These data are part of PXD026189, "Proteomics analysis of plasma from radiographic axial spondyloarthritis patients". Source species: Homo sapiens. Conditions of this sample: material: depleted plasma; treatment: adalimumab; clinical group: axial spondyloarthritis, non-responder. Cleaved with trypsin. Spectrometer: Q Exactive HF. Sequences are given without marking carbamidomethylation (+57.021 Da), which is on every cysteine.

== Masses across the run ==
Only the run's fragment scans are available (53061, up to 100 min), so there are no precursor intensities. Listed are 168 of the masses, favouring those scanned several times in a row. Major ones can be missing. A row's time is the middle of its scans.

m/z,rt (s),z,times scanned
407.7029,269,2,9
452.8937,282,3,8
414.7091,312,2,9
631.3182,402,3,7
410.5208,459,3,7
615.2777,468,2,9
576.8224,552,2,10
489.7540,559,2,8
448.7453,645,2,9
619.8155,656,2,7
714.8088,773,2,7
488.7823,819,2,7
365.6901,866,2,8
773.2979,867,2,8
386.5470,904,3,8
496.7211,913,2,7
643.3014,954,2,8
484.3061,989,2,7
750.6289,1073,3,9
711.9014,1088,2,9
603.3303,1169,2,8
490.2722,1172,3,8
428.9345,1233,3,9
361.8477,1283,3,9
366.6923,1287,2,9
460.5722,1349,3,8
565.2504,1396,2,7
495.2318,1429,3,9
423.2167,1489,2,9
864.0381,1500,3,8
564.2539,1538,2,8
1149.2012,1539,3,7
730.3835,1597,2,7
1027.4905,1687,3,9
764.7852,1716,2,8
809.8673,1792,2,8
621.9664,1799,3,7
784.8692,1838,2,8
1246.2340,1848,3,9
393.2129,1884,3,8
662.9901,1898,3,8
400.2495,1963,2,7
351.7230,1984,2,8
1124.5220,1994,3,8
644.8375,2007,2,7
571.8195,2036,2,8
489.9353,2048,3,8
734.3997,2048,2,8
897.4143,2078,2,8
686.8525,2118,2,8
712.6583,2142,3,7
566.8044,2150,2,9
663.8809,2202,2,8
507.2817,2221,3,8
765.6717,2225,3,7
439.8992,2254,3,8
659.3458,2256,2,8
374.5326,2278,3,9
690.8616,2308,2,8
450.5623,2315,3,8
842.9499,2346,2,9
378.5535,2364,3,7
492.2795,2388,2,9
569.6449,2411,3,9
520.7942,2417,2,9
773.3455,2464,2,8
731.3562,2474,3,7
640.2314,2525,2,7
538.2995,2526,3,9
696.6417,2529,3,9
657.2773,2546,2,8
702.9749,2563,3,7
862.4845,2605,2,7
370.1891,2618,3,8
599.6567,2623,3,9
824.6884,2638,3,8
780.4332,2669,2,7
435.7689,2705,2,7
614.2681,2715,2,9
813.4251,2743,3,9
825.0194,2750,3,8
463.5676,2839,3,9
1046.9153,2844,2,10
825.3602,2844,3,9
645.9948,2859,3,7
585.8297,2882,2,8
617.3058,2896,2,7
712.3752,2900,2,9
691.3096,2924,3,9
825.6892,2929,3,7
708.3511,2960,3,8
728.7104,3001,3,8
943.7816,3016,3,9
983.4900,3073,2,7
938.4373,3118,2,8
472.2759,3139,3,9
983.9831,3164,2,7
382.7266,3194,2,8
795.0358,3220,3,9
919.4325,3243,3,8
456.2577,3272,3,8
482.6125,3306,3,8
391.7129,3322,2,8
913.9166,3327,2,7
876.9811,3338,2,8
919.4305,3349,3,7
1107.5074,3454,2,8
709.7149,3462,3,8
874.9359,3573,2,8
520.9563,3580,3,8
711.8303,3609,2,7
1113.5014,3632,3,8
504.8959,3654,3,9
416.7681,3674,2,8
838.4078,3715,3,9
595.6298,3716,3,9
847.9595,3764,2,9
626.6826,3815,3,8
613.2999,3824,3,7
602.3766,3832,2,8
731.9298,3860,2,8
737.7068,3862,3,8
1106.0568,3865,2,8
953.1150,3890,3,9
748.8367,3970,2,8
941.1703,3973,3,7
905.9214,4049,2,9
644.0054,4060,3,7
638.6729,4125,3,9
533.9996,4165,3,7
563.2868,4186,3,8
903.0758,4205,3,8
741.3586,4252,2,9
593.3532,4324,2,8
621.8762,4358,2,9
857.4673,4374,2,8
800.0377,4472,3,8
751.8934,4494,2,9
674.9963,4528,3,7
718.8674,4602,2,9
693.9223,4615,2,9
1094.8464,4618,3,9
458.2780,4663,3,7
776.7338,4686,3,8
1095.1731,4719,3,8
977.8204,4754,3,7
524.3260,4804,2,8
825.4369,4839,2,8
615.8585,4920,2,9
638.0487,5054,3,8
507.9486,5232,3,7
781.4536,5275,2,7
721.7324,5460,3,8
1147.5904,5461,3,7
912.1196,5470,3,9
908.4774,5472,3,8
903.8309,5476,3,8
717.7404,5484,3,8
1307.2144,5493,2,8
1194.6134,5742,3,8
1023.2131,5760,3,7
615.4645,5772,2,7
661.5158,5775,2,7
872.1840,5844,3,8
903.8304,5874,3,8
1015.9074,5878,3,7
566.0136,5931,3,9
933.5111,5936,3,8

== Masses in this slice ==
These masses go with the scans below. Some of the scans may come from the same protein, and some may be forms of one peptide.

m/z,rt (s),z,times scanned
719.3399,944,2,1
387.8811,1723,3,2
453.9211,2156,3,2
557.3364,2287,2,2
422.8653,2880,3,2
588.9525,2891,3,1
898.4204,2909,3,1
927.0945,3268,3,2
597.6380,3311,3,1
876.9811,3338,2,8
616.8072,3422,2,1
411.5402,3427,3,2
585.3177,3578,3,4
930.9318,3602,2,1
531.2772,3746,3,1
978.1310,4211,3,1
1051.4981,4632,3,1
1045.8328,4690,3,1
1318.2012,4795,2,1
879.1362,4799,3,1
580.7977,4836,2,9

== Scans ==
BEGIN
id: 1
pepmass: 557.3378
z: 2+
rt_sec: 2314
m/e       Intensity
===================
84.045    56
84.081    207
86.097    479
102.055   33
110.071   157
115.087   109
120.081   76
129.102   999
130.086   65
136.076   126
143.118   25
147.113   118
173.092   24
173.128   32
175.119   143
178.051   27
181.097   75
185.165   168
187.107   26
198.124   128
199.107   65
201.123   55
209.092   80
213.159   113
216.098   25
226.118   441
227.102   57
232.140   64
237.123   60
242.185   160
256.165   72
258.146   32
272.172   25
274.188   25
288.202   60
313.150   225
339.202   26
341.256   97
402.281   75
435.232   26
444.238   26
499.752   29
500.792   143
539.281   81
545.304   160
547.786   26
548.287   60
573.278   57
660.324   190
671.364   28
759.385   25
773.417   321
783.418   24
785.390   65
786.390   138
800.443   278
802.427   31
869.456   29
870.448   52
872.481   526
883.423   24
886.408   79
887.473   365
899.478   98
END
Assignment: IKVLN[+0.9840]QELR (confidence 0.95)
Protein: Apolipoprotein D (APOD, P05090)
Identified fragments:
mz,ion
84.045,imm. E-H2O
84.081,imm. K-NH3
86.097,imm. L/I
102.055,imm. E
175.119,y1
242.185,b2
288.202,y2
341.256,b3
500.792,y8++
545.304,y4
660.324,y5
773.417,y6
872.481,y7

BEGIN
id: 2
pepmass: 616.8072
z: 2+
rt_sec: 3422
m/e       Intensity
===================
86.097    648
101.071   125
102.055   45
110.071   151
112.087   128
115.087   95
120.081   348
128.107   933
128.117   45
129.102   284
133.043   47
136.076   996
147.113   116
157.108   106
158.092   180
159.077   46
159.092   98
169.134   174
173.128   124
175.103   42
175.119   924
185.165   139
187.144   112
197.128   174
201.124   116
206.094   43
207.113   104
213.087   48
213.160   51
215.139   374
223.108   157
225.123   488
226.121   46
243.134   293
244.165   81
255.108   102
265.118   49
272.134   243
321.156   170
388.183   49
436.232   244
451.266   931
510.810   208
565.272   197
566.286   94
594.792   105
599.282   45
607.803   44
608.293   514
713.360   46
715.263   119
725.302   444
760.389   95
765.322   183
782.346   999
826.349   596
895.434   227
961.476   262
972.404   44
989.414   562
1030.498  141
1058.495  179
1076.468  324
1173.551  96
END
Assignment: RDFTFDLYR (confidence 0.99)
Protein: Plasma serine protease inhibitor (SERPINA5, P05154)
Identified fragments:
mz,ion
86.097,imm. L/I
112.087,imm. R-NH3
120.081,imm. F
136.076,imm. Y
157.108,y1-H2O
158.092,y1-NH3
175.119,y1
255.108,b2-NH3
272.134,b2
321.156,y2-NH3
451.266,y3
607.803,p-H2O++
608.293,p-NH3++
713.360,y5
765.322,b6-NH3
782.346,b6
895.434,b7
961.476,y7
1030.498,a8
1058.495,b8

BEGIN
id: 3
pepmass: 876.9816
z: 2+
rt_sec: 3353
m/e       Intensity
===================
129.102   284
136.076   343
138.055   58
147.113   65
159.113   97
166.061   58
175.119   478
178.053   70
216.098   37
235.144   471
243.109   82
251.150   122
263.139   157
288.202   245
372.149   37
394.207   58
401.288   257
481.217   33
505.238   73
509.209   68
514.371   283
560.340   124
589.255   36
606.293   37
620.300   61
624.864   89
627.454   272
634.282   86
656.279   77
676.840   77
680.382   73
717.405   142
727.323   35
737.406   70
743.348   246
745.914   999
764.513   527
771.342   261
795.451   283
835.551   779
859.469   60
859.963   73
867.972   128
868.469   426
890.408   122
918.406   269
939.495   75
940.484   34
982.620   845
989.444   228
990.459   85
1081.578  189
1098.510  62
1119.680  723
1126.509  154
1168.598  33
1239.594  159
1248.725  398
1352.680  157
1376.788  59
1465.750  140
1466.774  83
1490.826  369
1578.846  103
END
Assignment: YVGGQEHFAHLLILR (confidence 0.99)
Protein: Alpha-1-acid glycoprotein 1 (ORM1, P02763)
Identified fragments:
mz,ion
136.076,imm. Y
175.119,y1
235.144,a2
243.109,GGQ internal
251.150,HL internal
263.139,b2
288.202,y2
372.149,GGQE internal
401.288,y3
505.238,b5
514.371,y4
560.340,y9++
620.300,b11++
624.864,y10++
627.454,y5
634.282,b6
676.840,b12++
680.382,y11-NH3++
717.405,y12++
737.406,y13-NH3++
743.348,a7
745.914,y13++
764.513,y6
771.342,b7
795.451,y14++
835.551,y7
867.972,p-H2O++
868.469,p-NH3++
918.406,b8
982.620,y8
989.444,b9
1098.510,a10
1119.680,y9
1126.509,b10
1239.594,b11
1248.725,y10
1352.680,b12
1376.788,y11
1465.750,b13
1490.826,y13
1578.846,b14

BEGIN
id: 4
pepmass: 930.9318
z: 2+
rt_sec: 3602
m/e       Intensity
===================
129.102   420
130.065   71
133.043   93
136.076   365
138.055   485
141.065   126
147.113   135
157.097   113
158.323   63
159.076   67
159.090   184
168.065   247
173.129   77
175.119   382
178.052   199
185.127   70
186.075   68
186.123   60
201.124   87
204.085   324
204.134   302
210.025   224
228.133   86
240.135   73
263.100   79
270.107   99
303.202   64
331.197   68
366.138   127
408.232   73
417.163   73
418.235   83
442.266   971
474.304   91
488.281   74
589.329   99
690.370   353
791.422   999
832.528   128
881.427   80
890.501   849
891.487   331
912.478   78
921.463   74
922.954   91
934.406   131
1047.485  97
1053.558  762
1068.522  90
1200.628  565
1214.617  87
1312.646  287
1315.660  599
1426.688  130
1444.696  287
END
Assignment: GTQ[+0.9840]EQ[+0.9840]DFYVTSETVVR (confidence 0.90) or GTQ[+0.9840]EQDFYVTSETVVR isolated at M+1 (confidence 0.05)
Protein: Plasma serine protease inhibitor (SERPINA5, P05154)
Identified fragments (top candidate):
mz,ion
136.076,imm. Y
141.065,b2-H2O
159.076,b2
173.129,VT-CO internal
175.119,y1
201.124,VT internal
270.107,b3-H2O
417.163,b4
474.304,y4
690.370,y6
791.422,y7
890.501,y8
1053.558,y9
1200.628,y10
1315.660,y11
1426.688,y12-H2O
1444.696,y12

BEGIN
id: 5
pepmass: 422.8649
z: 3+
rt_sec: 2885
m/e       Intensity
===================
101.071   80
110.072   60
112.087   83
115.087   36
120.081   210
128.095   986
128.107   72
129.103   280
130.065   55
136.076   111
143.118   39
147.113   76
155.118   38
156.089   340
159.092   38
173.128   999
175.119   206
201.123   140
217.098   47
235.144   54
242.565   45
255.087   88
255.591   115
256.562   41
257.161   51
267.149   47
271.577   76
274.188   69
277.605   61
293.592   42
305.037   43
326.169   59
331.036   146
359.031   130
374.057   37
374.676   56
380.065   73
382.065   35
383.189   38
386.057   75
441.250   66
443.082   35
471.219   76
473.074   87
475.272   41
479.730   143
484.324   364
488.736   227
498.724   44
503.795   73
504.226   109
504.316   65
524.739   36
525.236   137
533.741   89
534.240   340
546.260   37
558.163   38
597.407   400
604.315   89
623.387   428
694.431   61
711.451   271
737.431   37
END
Assignment: no peptide assigned

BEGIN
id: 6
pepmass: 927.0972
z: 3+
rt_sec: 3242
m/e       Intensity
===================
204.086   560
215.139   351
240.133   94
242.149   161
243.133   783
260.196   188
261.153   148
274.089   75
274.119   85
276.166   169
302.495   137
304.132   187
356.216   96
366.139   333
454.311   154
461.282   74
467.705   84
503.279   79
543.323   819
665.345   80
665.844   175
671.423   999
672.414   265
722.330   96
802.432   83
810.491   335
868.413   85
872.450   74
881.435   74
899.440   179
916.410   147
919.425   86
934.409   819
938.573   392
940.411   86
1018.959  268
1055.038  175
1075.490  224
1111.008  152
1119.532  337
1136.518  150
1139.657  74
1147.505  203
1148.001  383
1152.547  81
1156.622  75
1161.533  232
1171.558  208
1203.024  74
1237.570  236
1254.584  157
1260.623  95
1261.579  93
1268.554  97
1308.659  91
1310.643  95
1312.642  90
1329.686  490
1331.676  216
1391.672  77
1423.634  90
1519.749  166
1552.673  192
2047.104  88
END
Assignment: LELQGCEVN[+0.9840]GCSTPLGMENGKIENK isolated at M+1 (confidence 0.85) or something unlisted (confidence 0.15)
Protein: Coagulation factor V (F5, P12259)
Identified fragments:
mz,ion
215.139,a2
243.133,b2
261.153,y2
356.216,b3
503.279,y4
665.345,y12++
665.844,y12++ iso1
802.432,y7
916.410,y17-H2O++
1119.532,y10
1148.001,y21++
1203.024,y22-H2O++
1268.554,y23++
1312.642,y12-NH3
1329.686,y12

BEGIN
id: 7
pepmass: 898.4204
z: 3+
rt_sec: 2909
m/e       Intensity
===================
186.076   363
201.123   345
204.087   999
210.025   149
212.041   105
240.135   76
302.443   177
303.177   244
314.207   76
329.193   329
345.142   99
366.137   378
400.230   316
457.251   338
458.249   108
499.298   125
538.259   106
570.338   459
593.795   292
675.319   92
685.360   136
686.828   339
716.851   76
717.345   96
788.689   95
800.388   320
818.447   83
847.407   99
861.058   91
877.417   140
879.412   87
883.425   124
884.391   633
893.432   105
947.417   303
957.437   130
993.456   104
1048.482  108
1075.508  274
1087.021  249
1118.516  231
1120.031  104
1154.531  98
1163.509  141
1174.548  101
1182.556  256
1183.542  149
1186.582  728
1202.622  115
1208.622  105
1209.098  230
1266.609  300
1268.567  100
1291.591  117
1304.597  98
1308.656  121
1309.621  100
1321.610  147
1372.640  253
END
Assignment: LSEGASYLDHTFPAEKM[+15.9949]DDAVAPGR (confidence 0.99)
Protein: Coagulation factor V (F5, P12259)
Identified fragments:
mz,ion
201.123,b2
329.193,y3
345.142,SEGA internal
400.230,y4
499.298,y5
538.259,y10++
570.338,y6
685.360,y7
686.828,y13++
800.388,y8
879.412,y16++
883.425,y9-CH4SO
947.417,y9
993.456,y18++
1075.508,y10
1118.516,y20++
1174.548,b11
1182.556,y22++
1308.656,y13-CH4SO
1321.610,b12
1372.640,y13

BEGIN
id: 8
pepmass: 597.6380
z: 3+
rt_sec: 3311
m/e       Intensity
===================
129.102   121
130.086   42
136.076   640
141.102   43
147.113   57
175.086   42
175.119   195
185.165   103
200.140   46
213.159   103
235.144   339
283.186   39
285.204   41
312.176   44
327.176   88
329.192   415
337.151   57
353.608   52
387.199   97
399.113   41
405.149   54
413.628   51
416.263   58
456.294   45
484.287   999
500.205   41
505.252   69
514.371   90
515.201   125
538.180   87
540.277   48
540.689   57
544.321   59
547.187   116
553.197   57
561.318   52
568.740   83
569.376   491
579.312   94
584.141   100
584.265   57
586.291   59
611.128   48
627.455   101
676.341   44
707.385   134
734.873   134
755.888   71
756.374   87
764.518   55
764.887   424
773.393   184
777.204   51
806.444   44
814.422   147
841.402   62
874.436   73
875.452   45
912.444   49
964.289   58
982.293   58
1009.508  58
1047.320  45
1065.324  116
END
Against scan 3, this peptide measures about 37.94 Da heavier. Shared peaks include that scan's y1, y4, y5 and y6. Moved by the same mass, divided by the ion's charge: scan 3's y13++ to 764.887, y14++ to 814.422.
Assignment: YVGGQEHFAHLLILR plus a calcium ion in place of two protons (+37.947 Da), site not determined (confidence 0.90)
Protein: Alpha-1-acid glycoprotein 1 (ORM1, P02763)
Identified fragments:
mz,ion
136.076,imm. Y
175.119,y1
235.144,a2
405.149,b7++
514.371,y4
627.455,y5
755.888,y13-H2O++
756.374,y13-NH3++
764.518,y6
764.887,y13++
814.422,y14++

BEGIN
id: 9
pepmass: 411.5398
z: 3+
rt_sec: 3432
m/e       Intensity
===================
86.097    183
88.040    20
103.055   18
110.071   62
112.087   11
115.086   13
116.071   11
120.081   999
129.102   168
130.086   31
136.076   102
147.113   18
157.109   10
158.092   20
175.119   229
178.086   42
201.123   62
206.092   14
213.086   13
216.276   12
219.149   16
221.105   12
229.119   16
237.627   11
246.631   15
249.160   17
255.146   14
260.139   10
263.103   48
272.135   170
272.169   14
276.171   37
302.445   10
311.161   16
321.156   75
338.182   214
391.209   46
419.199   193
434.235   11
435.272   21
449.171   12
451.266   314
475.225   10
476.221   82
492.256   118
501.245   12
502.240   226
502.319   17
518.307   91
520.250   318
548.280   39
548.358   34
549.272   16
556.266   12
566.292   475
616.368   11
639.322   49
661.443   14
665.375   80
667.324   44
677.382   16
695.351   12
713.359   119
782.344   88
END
The same neutral mass as scan 2, in a different charge state and at about the same time. The peaks in common include that scan's b2, b6, y1, y3 and y5.
Assignment: RDFTFDLYR (confidence 0.99)
Protein: Plasma serine protease inhibitor (SERPINA5, P05154)
Identified fragments:
mz,ion
86.097,imm. L/I
88.040,imm. D
112.087,imm. R-NH3
120.081,imm. F
136.076,imm. Y
157.109,y1-H2O
158.092,y1-NH3
175.119,y1
201.123,DL-CO internal
229.119,DL internal
263.103,DF internal
272.135,b2
321.156,y2-NH3
338.182,y2
391.209,a3
419.199,b3
434.235,y3-NH3
451.266,y3
492.256,a4
502.240,b4-H2O
520.250,b4
548.280,y4-H2O
566.292,y4
639.322,a5
667.324,b5
695.351,y5-H2O
713.359,y5
782.344,b6

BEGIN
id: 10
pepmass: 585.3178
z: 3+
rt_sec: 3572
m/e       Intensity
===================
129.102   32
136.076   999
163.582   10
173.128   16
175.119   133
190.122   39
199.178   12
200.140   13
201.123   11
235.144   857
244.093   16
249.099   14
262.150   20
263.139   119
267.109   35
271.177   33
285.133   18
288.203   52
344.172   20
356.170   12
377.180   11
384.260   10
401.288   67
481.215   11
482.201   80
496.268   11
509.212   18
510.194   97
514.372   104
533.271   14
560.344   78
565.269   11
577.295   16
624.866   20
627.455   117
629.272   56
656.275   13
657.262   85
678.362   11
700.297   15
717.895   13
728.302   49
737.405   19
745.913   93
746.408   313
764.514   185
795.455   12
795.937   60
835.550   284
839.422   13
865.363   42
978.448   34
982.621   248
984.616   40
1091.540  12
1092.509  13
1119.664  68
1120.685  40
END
Against scan 3, the neutral mass is about 0.98 Da heavier. Shared peaks include that scan's y3, y4, y5, y6, y7, y8, y9++ and y10++. Moved by the same mass, divided by the ion's charge: that scan's y12++ to 717.895, y13++ to 746.408, y14++ to 795.937.
Assignment: YVGGQ[+0.9840]EHFAHLLILR (confidence 0.98)
Protein: Alpha-1-acid glycoprotein 1 (ORM1, P02763)
Identified fragments:
mz,ion
136.076,imm. Y
175.119,y1
235.144,a2
244.093,GGQ[+0.9840] internal
249.099,EH-H2O internal
263.139,b2
267.109,EH internal
271.177,y2-NH3
285.133,HF internal
288.203,y2
356.170,HFA internal
377.180,b4
384.260,y3-NH3
401.288,y3
514.372,y4
560.344,y9++
624.866,y10++
627.455,y5
717.895,y12++
737.405,y13-H2O++
746.408,y13++
764.514,y6
795.937,y14++
835.550,y7
982.621,y8

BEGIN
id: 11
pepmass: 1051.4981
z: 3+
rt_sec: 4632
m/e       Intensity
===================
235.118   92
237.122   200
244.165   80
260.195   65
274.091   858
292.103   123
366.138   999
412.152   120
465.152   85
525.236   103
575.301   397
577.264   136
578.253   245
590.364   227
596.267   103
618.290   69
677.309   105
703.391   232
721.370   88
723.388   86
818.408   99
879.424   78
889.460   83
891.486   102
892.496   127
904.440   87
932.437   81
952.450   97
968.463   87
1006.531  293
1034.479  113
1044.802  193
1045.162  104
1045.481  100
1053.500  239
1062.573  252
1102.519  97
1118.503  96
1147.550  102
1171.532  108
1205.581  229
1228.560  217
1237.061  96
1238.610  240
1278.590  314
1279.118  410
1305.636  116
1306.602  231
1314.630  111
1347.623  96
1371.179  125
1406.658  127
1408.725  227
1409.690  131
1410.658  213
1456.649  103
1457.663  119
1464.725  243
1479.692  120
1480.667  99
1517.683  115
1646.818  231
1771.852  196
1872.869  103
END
Assignment: TYM[+15.9949]LAFDVNDEKN[+0.9840]WGLSVYADKPETTK (confidence 0.40) or TYM[+15.9949]LAFDVN[+0.9840]DEKNWGLSVYADKPETTK (confidence 0.40) or something unlisted (confidence 0.20)
Protein: Alpha-1-acid glycoprotein 1 (ORM1, P02763), if the peptide is right
Identified fragments (top candidate):
mz,ion
237.122,a2
412.152,b3
525.236,b4
575.301,y5
578.253,b5-H2O
596.267,b5
703.391,y6
889.460,y8
1045.481,p-H2O+++
1205.581,y21++
1238.610,y11
1279.118,y22++
1305.636,y23-H2O++
1314.630,y23++
1371.179,y24++
1408.725,y13
1517.683,y26-NH3++

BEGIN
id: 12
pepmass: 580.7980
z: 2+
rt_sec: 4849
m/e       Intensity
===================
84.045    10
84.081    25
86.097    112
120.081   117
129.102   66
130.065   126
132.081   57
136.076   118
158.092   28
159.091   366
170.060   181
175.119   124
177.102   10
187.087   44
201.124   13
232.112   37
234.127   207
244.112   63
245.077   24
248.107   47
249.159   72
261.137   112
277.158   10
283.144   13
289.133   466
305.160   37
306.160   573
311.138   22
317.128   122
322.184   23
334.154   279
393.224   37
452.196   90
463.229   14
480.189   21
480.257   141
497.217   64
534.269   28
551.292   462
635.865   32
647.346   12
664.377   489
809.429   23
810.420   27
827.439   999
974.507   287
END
Assignment: WFYIASAFR (confidence 0.99)
Protein: Alpha-1-acid glycoprotein 1 (ORM1, P02763) (or a close relative)
Identified fragments:
mz,ion
86.097,imm. L/I
120.081,imm. F
136.076,imm. Y
158.092,y1-NH3
159.091,imm. W
175.119,y1
283.144,FY-CO internal
305.160,y2-NH3
306.160,a2
311.138,FY internal
322.184,y2
334.154,b2
393.224,y3
463.229,y4-NH3
480.257,y4
497.217,b3
534.269,y5-NH3
551.292,y5
647.346,y6-NH3
664.377,y6
809.429,y7-H2O
810.420,y7-NH3
827.439,y7
974.507,y8

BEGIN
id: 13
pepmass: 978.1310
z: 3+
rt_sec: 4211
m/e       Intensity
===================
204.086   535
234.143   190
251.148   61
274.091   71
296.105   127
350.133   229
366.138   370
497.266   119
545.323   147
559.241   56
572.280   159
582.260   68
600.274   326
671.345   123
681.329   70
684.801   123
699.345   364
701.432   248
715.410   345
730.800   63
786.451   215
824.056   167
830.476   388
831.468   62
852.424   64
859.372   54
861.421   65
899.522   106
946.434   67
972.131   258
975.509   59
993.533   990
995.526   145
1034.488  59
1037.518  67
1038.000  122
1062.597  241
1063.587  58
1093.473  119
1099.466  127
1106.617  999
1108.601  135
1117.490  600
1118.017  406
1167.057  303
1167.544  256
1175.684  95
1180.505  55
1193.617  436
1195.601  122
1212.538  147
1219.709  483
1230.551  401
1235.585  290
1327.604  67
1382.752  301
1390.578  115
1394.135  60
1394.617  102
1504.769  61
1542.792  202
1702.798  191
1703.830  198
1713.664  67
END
Assignment: EGYLHVCSNGLCCYLLYERPTLSK (confidence 0.99)
Protein: Biotinidase (BTD, P43251)
Identified fragments:
mz,ion
234.143,y2
251.148,LH internal
350.133,b3
497.266,y8++
545.323,y5
559.241,b10++
572.280,a5
582.260,b5-H2O
600.274,b5
671.345,a6
681.329,b6-H2O
699.345,b6
701.432,y6
830.476,y7
859.372,b7
972.131,p-H2O+++
975.509,y8-H2O
993.533,y8
1037.518,y17++
1099.466,b10-H2O
1106.617,y9
1117.490,b10
1167.057,y19++
1212.538,b11-H2O
1219.709,y10
1230.551,b11
1235.585,y20++
1382.752,y11
1390.578,b12
1542.792,y12
1702.798,y13
1713.664,b14

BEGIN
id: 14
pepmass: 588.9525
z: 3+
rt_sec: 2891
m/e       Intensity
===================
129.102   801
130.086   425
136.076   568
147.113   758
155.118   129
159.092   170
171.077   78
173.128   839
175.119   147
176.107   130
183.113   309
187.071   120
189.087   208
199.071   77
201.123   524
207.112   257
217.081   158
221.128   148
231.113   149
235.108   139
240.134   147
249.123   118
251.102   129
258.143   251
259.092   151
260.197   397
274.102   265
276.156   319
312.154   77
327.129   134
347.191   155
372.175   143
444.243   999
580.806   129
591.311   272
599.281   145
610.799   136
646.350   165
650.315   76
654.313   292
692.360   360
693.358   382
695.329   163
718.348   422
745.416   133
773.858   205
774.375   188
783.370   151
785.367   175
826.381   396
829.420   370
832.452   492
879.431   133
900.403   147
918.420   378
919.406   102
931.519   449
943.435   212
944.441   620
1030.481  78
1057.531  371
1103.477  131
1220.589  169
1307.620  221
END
Against scan 7, the neutral mass is about 928.40 Da lighter. Shared peaks include that scan's b2. Moved by the same mass, divided by the ion's charge: that scan's y13 to 444.243 (y4 here), y20++ to 654.313 (y11++ here), y22++ to 718.348 (y13++ here).
Assignment: LSEGASYLDHTFPAEK (confidence 0.99)
Protein: Coagulation factor V (F5, P12259)
Identified fragments:
mz,ion
129.102,y1-H2O
130.086,y1-NH3
136.076,imm. Y
147.113,y1
173.128,a2
183.113,b2-H2O
187.071,EG internal
189.087,SE-CO internal
199.071,SE-H2O internal
201.123,b2
217.081,SE internal
221.128,TF-CO internal
231.113,TF-H2O internal
249.123,TF internal
251.102,SY internal
258.143,y2-H2O
274.102,SEG internal
276.156,y2
312.154,b3-H2O
347.191,y3
444.243,y4
591.311,y5
610.799,y10++
654.313,y11++
692.360,y6
718.348,y13++
773.858,y14-H2O++
826.381,y15++
829.420,y7
918.420,b9-H2O
944.441,y8
1057.531,y9
1220.589,y10
1307.620,y11

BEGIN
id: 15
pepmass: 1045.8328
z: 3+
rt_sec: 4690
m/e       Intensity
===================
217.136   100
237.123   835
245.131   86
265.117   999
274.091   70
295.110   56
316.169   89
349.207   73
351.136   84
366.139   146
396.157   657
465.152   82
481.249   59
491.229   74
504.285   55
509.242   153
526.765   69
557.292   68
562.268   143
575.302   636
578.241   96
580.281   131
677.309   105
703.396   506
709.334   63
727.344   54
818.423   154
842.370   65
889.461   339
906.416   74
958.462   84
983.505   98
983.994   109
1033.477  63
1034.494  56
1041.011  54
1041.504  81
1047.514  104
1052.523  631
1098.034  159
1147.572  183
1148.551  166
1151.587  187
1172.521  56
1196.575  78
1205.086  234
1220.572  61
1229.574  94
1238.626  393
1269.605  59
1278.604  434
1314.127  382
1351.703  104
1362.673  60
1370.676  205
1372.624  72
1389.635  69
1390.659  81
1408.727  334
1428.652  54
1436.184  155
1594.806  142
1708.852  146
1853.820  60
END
Assignment: TYMLAFDVNDEKNWGLSVYADKPETTK (confidence 0.99)
Protein: Alpha-1-acid glycoprotein 1 (ORM1, P02763)
Identified fragments:
mz,ion
217.136,ML-CO internal
237.123,a2
245.131,ML internal
265.117,b2
295.110,YM internal
316.169,MLA internal
349.207,y3
396.157,b3
481.249,a4
491.229,b4-H2O
509.242,b4
526.765,y9++
557.292,y5-H2O
562.268,b5-H2O
575.302,y5
580.281,b5
703.396,y6
709.334,b6-H2O
727.344,b6
818.423,y7
842.370,b7
889.461,y8
983.505,y17++
1033.477,b18-H2O++
1041.011,y18++
1041.504,y18++ iso1
1052.523,y9
1098.034,y19++
1147.572,y20++
1151.587,y10
1196.575,y21-NH3++
1205.086,y21++
1238.626,y11
1269.605,y22-H2O++
1278.604,y22++
1314.127,y23++
1351.703,y12
1370.676,y24++
1408.727,y13
1436.184,y25++
1594.806,y14
1708.852,y15

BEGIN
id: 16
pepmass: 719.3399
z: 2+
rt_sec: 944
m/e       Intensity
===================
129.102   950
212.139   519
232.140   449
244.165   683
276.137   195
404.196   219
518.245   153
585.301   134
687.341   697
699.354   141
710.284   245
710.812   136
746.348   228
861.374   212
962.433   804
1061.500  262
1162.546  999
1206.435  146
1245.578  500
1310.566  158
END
Assignment: KM[+15.9949]TVTDQ[+0.9840]VNCPK (confidence 0.95)
Protein: Apolipoprotein D (APOD, P05090)
Identified fragments:
mz,ion
129.102,y1-H2O
212.139,b2-CH4SO
244.165,y2
276.137,b2
404.196,y3
518.245,y4
687.341,p-CH4SO++
710.812,p-NH3++
746.348,y6
861.374,y7
962.433,y8
1061.500,y9
1162.546,y10
1245.578,y11-CH4SO

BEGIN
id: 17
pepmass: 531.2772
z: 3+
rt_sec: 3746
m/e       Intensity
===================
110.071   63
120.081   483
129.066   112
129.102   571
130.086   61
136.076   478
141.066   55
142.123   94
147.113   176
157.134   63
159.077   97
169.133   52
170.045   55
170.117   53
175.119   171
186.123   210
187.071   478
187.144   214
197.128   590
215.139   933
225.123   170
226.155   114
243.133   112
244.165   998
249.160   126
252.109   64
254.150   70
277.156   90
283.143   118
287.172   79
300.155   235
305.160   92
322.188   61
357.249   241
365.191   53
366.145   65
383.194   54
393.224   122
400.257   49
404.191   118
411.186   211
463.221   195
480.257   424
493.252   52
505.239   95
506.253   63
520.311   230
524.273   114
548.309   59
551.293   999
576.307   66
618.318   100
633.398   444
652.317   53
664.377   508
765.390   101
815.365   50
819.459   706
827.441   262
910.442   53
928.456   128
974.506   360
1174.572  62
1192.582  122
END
Relative to scan 12, this peptide measures about 431.23 Da heavier. Recurring here: scan 12's y1, y2, y3, y4, y5, y6, y7 and y8. Moved by the same mass: scan 12's b2 to 765.390 (b6 here), b3 to 928.456 (b7 here).
Assignment: ITGKW[+31.9898]FYIASAFR (confidence 0.90)
Protein: Alpha-1-acid glycoprotein 1 (ORM1, P02763) (or a close relative)
Identified fragments:
mz,ion
120.081,imm. F
136.076,imm. Y
141.066,TG-H2O internal
159.077,TG internal
175.119,y1
186.123,GK internal
187.144,a2
197.128,b2-H2O
215.139,b2
244.165,a3
249.160,YI-CO internal
254.150,b3-H2O
277.156,YI internal
287.172,TGK internal
305.160,y2-NH3
322.188,y2
366.145,W[+31.9898]F internal
393.224,y3
400.257,b4
404.191,GKW[+31.9898] internal
480.257,y4
505.239,TGKW[+31.9898] internal
551.293,y5
618.318,b5
664.377,y6
765.390,b6
827.441,y7
910.442,b7-H2O
928.456,b7
974.506,y8
1174.572,y9-H2O
1192.582,y9

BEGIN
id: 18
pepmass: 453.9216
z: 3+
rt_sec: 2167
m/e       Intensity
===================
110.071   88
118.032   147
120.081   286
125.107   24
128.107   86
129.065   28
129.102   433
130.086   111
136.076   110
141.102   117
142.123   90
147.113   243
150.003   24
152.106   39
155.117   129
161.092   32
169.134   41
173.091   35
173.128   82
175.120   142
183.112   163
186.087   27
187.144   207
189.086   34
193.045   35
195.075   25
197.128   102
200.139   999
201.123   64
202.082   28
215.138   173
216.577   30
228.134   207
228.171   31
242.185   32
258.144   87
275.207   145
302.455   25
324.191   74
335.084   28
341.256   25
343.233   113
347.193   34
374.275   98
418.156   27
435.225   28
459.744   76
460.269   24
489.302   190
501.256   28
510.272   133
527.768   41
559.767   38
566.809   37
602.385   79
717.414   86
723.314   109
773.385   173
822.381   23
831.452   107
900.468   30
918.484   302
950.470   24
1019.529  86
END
Assignment: NILTSNN[+0.9840]IDVKK (confidence 0.90) or NILTSN[+0.9840]NIDVKK (confidence 0.05)
Protein: Apolipoprotein D (APOD, P05090)
Identified fragments (top candidate):
mz,ion
129.102,y1-H2O
130.086,y1-NH3
147.113,y1
161.092,TS-CO internal
187.144,LT-CO internal
189.086,TS internal
197.128,LT-H2O internal
200.139,a2
202.082,SN internal
215.138,LT internal
228.134,b2
228.171,VK internal
275.207,y2
324.191,b3-NH3
374.275,y3
418.156,TSNN[+0.9840] internal
459.744,y8++
489.302,y4
510.272,y9++
566.809,y10++
602.385,y5
717.414,y6
831.452,y7
900.468,y8-H2O
918.484,y8
1019.529,y9

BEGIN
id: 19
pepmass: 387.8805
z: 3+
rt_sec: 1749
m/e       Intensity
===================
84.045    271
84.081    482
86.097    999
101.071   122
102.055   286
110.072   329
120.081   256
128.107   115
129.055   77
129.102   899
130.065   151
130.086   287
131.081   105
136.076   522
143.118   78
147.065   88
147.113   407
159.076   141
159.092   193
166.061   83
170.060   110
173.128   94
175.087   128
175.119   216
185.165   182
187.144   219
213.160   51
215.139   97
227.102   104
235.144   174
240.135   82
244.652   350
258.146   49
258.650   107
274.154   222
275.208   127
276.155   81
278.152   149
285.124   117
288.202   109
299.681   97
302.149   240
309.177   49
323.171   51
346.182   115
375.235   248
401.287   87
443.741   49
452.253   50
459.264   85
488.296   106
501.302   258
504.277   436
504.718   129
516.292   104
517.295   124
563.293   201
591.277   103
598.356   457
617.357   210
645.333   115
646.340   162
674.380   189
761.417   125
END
Assignment: KLKDCLQEK (confidence 0.85) or something unlisted (confidence 0.15)
Protein: Leucine-rich repeat and coiled-coil domain-containing protein 1 (LRRCC1, Q9C099)
Identified fragments:
mz,ion
84.045,imm. E-H2O
84.081,imm. K-NH3
86.097,imm. L/I
101.071,imm. Q
102.055,imm. E
129.102,y1-H2O
130.065,y2-NH3++
130.086,y1-NH3
147.113,y1
258.146,y2-H2O
276.155,y2
323.171,b5++
443.741,b7++
517.295,y4
645.333,b5

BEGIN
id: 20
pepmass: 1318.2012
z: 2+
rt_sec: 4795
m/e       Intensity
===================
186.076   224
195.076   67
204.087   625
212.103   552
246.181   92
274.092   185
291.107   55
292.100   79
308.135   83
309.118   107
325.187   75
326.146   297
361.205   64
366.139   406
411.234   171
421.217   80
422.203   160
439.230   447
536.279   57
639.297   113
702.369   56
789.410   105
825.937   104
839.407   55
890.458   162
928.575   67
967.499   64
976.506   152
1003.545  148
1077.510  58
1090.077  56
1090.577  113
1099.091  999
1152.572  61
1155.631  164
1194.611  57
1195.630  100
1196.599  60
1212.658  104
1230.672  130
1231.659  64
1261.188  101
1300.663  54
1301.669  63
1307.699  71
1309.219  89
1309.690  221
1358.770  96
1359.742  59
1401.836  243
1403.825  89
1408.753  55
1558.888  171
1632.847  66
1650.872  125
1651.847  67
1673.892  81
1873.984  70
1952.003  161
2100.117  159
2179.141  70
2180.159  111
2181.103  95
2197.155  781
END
Assignment: NPNLPPETVDSLKNILTSNNIDVK (confidence 0.99)
Protein: Apolipoprotein D (APOD, P05090)
Identified fragments:
mz,ion
195.076,b2-NH3
212.103,b2
246.181,y2
308.135,b3-H2O
309.118,b3-NH3
325.187,PNL internal
326.146,b3
361.205,y3
411.234,a4
421.217,b4-H2O
422.203,b4-NH3
439.230,b4
536.279,b5
639.297,PPETVD internal
702.369,y6
789.410,y7
890.458,y8
967.499,b18++
1003.545,y9
1077.510,b10
1090.077,y20-H2O++
1090.577,y20-NH3++
1099.091,y20++
1155.631,y21++
1195.630,b22++
1212.658,y22++
1230.672,y11
1261.188,y23++
1309.219,p-H2O++
1309.690,p-NH3++
1358.770,y12
1558.888,y14
1632.847,b15
1673.892,y15
2100.117,y19
2179.141,y20-H2O
2180.159,y20-NH3
2197.155,y20

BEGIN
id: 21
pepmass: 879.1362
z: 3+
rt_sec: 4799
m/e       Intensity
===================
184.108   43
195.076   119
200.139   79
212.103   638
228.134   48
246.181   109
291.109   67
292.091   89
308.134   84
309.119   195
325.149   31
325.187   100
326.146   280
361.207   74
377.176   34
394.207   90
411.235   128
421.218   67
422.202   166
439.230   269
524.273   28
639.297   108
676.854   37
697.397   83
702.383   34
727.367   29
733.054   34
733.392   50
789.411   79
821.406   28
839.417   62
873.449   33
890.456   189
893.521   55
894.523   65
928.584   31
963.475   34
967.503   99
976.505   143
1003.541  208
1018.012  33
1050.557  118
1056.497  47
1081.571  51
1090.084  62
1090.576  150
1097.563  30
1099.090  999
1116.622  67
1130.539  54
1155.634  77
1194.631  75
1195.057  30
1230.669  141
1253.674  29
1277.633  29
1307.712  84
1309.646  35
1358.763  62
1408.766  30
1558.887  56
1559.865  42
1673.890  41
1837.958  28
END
Same neutral mass as scan 20, at another charge and at about the same time. Recurring here: scan 20's y8, y9, y11, y12, y14, y15, y20++ and y21++.
Assignment: NPNLPPETVDSLKNILTSNNIDVK (confidence 0.99)
Protein: Apolipoprotein D (APOD, P05090)
Identified fragments:
mz,ion
184.108,a2
195.076,b2-NH3
200.139,NL-CO internal
212.103,b2
228.134,NL internal
246.181,y2
308.134,b3-H2O
309.119,b3-NH3
325.187,PNL internal
326.146,b3
361.207,y3
411.235,a4
421.218,b4-H2O
422.202,b4-NH3
439.230,b4
524.273,PPETV internal
639.297,PPETVD internal
702.383,y6
789.411,y7
890.456,y8
967.503,b18++
1003.541,y9
1050.557,y19++
1090.084,y20-H2O++
1090.576,y20-NH3++
1099.090,y20++
1116.622,y10
1155.634,y21++
1230.669,y11
1277.633,b12
1358.763,y12
1558.887,y14
1673.890,y15

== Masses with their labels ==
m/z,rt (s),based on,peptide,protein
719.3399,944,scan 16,KM[+15.9949]TVTDQ[+0.9840]VNCPK,APOD
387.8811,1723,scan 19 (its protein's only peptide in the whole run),KLKDCLQEK,LRRCC1 (rests on one peptide)
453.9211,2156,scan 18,NILTSNN[+0.9840]IDVKK (site uncertain),APOD
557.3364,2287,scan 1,IKVLN[+0.9840]QELR,APOD
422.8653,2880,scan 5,unknown,-
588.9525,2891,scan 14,LSEGASYLDHTFPAEK,F5
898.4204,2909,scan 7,LSEGASYLDHTFPAEKM[+15.9949]DDAVAPGR,F5
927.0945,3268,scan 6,LELQGCEVN[+0.9840]GCSTPLGMENGKIENK isolated at M+1,F5
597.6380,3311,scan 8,"YVGGQEHFAHLLILR and a calcium ion in place of two protons (+37.947 Da), position not fixed by the fragments",ORM1
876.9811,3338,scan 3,YVGGQEHFAHLLILR,ORM1
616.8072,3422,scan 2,RDFTFDLYR,SERPINA5
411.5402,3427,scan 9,RDFTFDLYR,SERPINA5
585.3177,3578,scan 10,YVGGQ[+0.9840]EHFAHLLILR,ORM1
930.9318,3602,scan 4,GTQ[+0.9840]EQ[+0.9840]DFYVTSETVVR,SERPINA5
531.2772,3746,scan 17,ITGKW[+31.9898]FYIASAFR,ORM1 (or a close relative)
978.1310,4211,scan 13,EGYLHVCSNGLCCYLLYERPTLSK,BTD
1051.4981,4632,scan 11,TYM[+15.9949]LAFDVNDEKN[+0.9840]WGLSVYADKPETTK (only a guess),"ORM1, if the peptide is right"
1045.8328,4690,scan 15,TYMLAFDVNDEKNWGLSVYADKPETTK,ORM1
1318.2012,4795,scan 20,NPNLPPETVDSLKNILTSNNIDVK,APOD
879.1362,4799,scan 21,NPNLPPETVDSLKNILTSNNIDVK,APOD
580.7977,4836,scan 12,WFYIASAFR,ORM1 (or a close relative)

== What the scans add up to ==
- Scans 1, 16, 18, 20 and 21: 4 peptides of Apolipoprotein D (APOD, P05090). These scans cover residues 74-82 and 152-187 of its 189 residues.
- Scans 2, 4 and 9: 2 peptides of Plasma serine protease inhibitor (SERPINA5, P05154). These scans cover residues 46-54 and 217-232 of its 406 residues.
- Scans 3, 8, 10, 12, 15 and 17: 4 peptides of Alpha-1-acid glycoprotein 1 (ORM1, P02763). These scans cover residues 39-51, 109-123 and 127-153 of its 201 residues. 2 of the peptides could also come from a close relative. Scan 11 may belong here too.
- Scans 6, 7 and 14: 3 peptides of Coagulation factor V (F5, P12259). These scans cover residues 122-146 and 2056-2080 of its 2224 residues.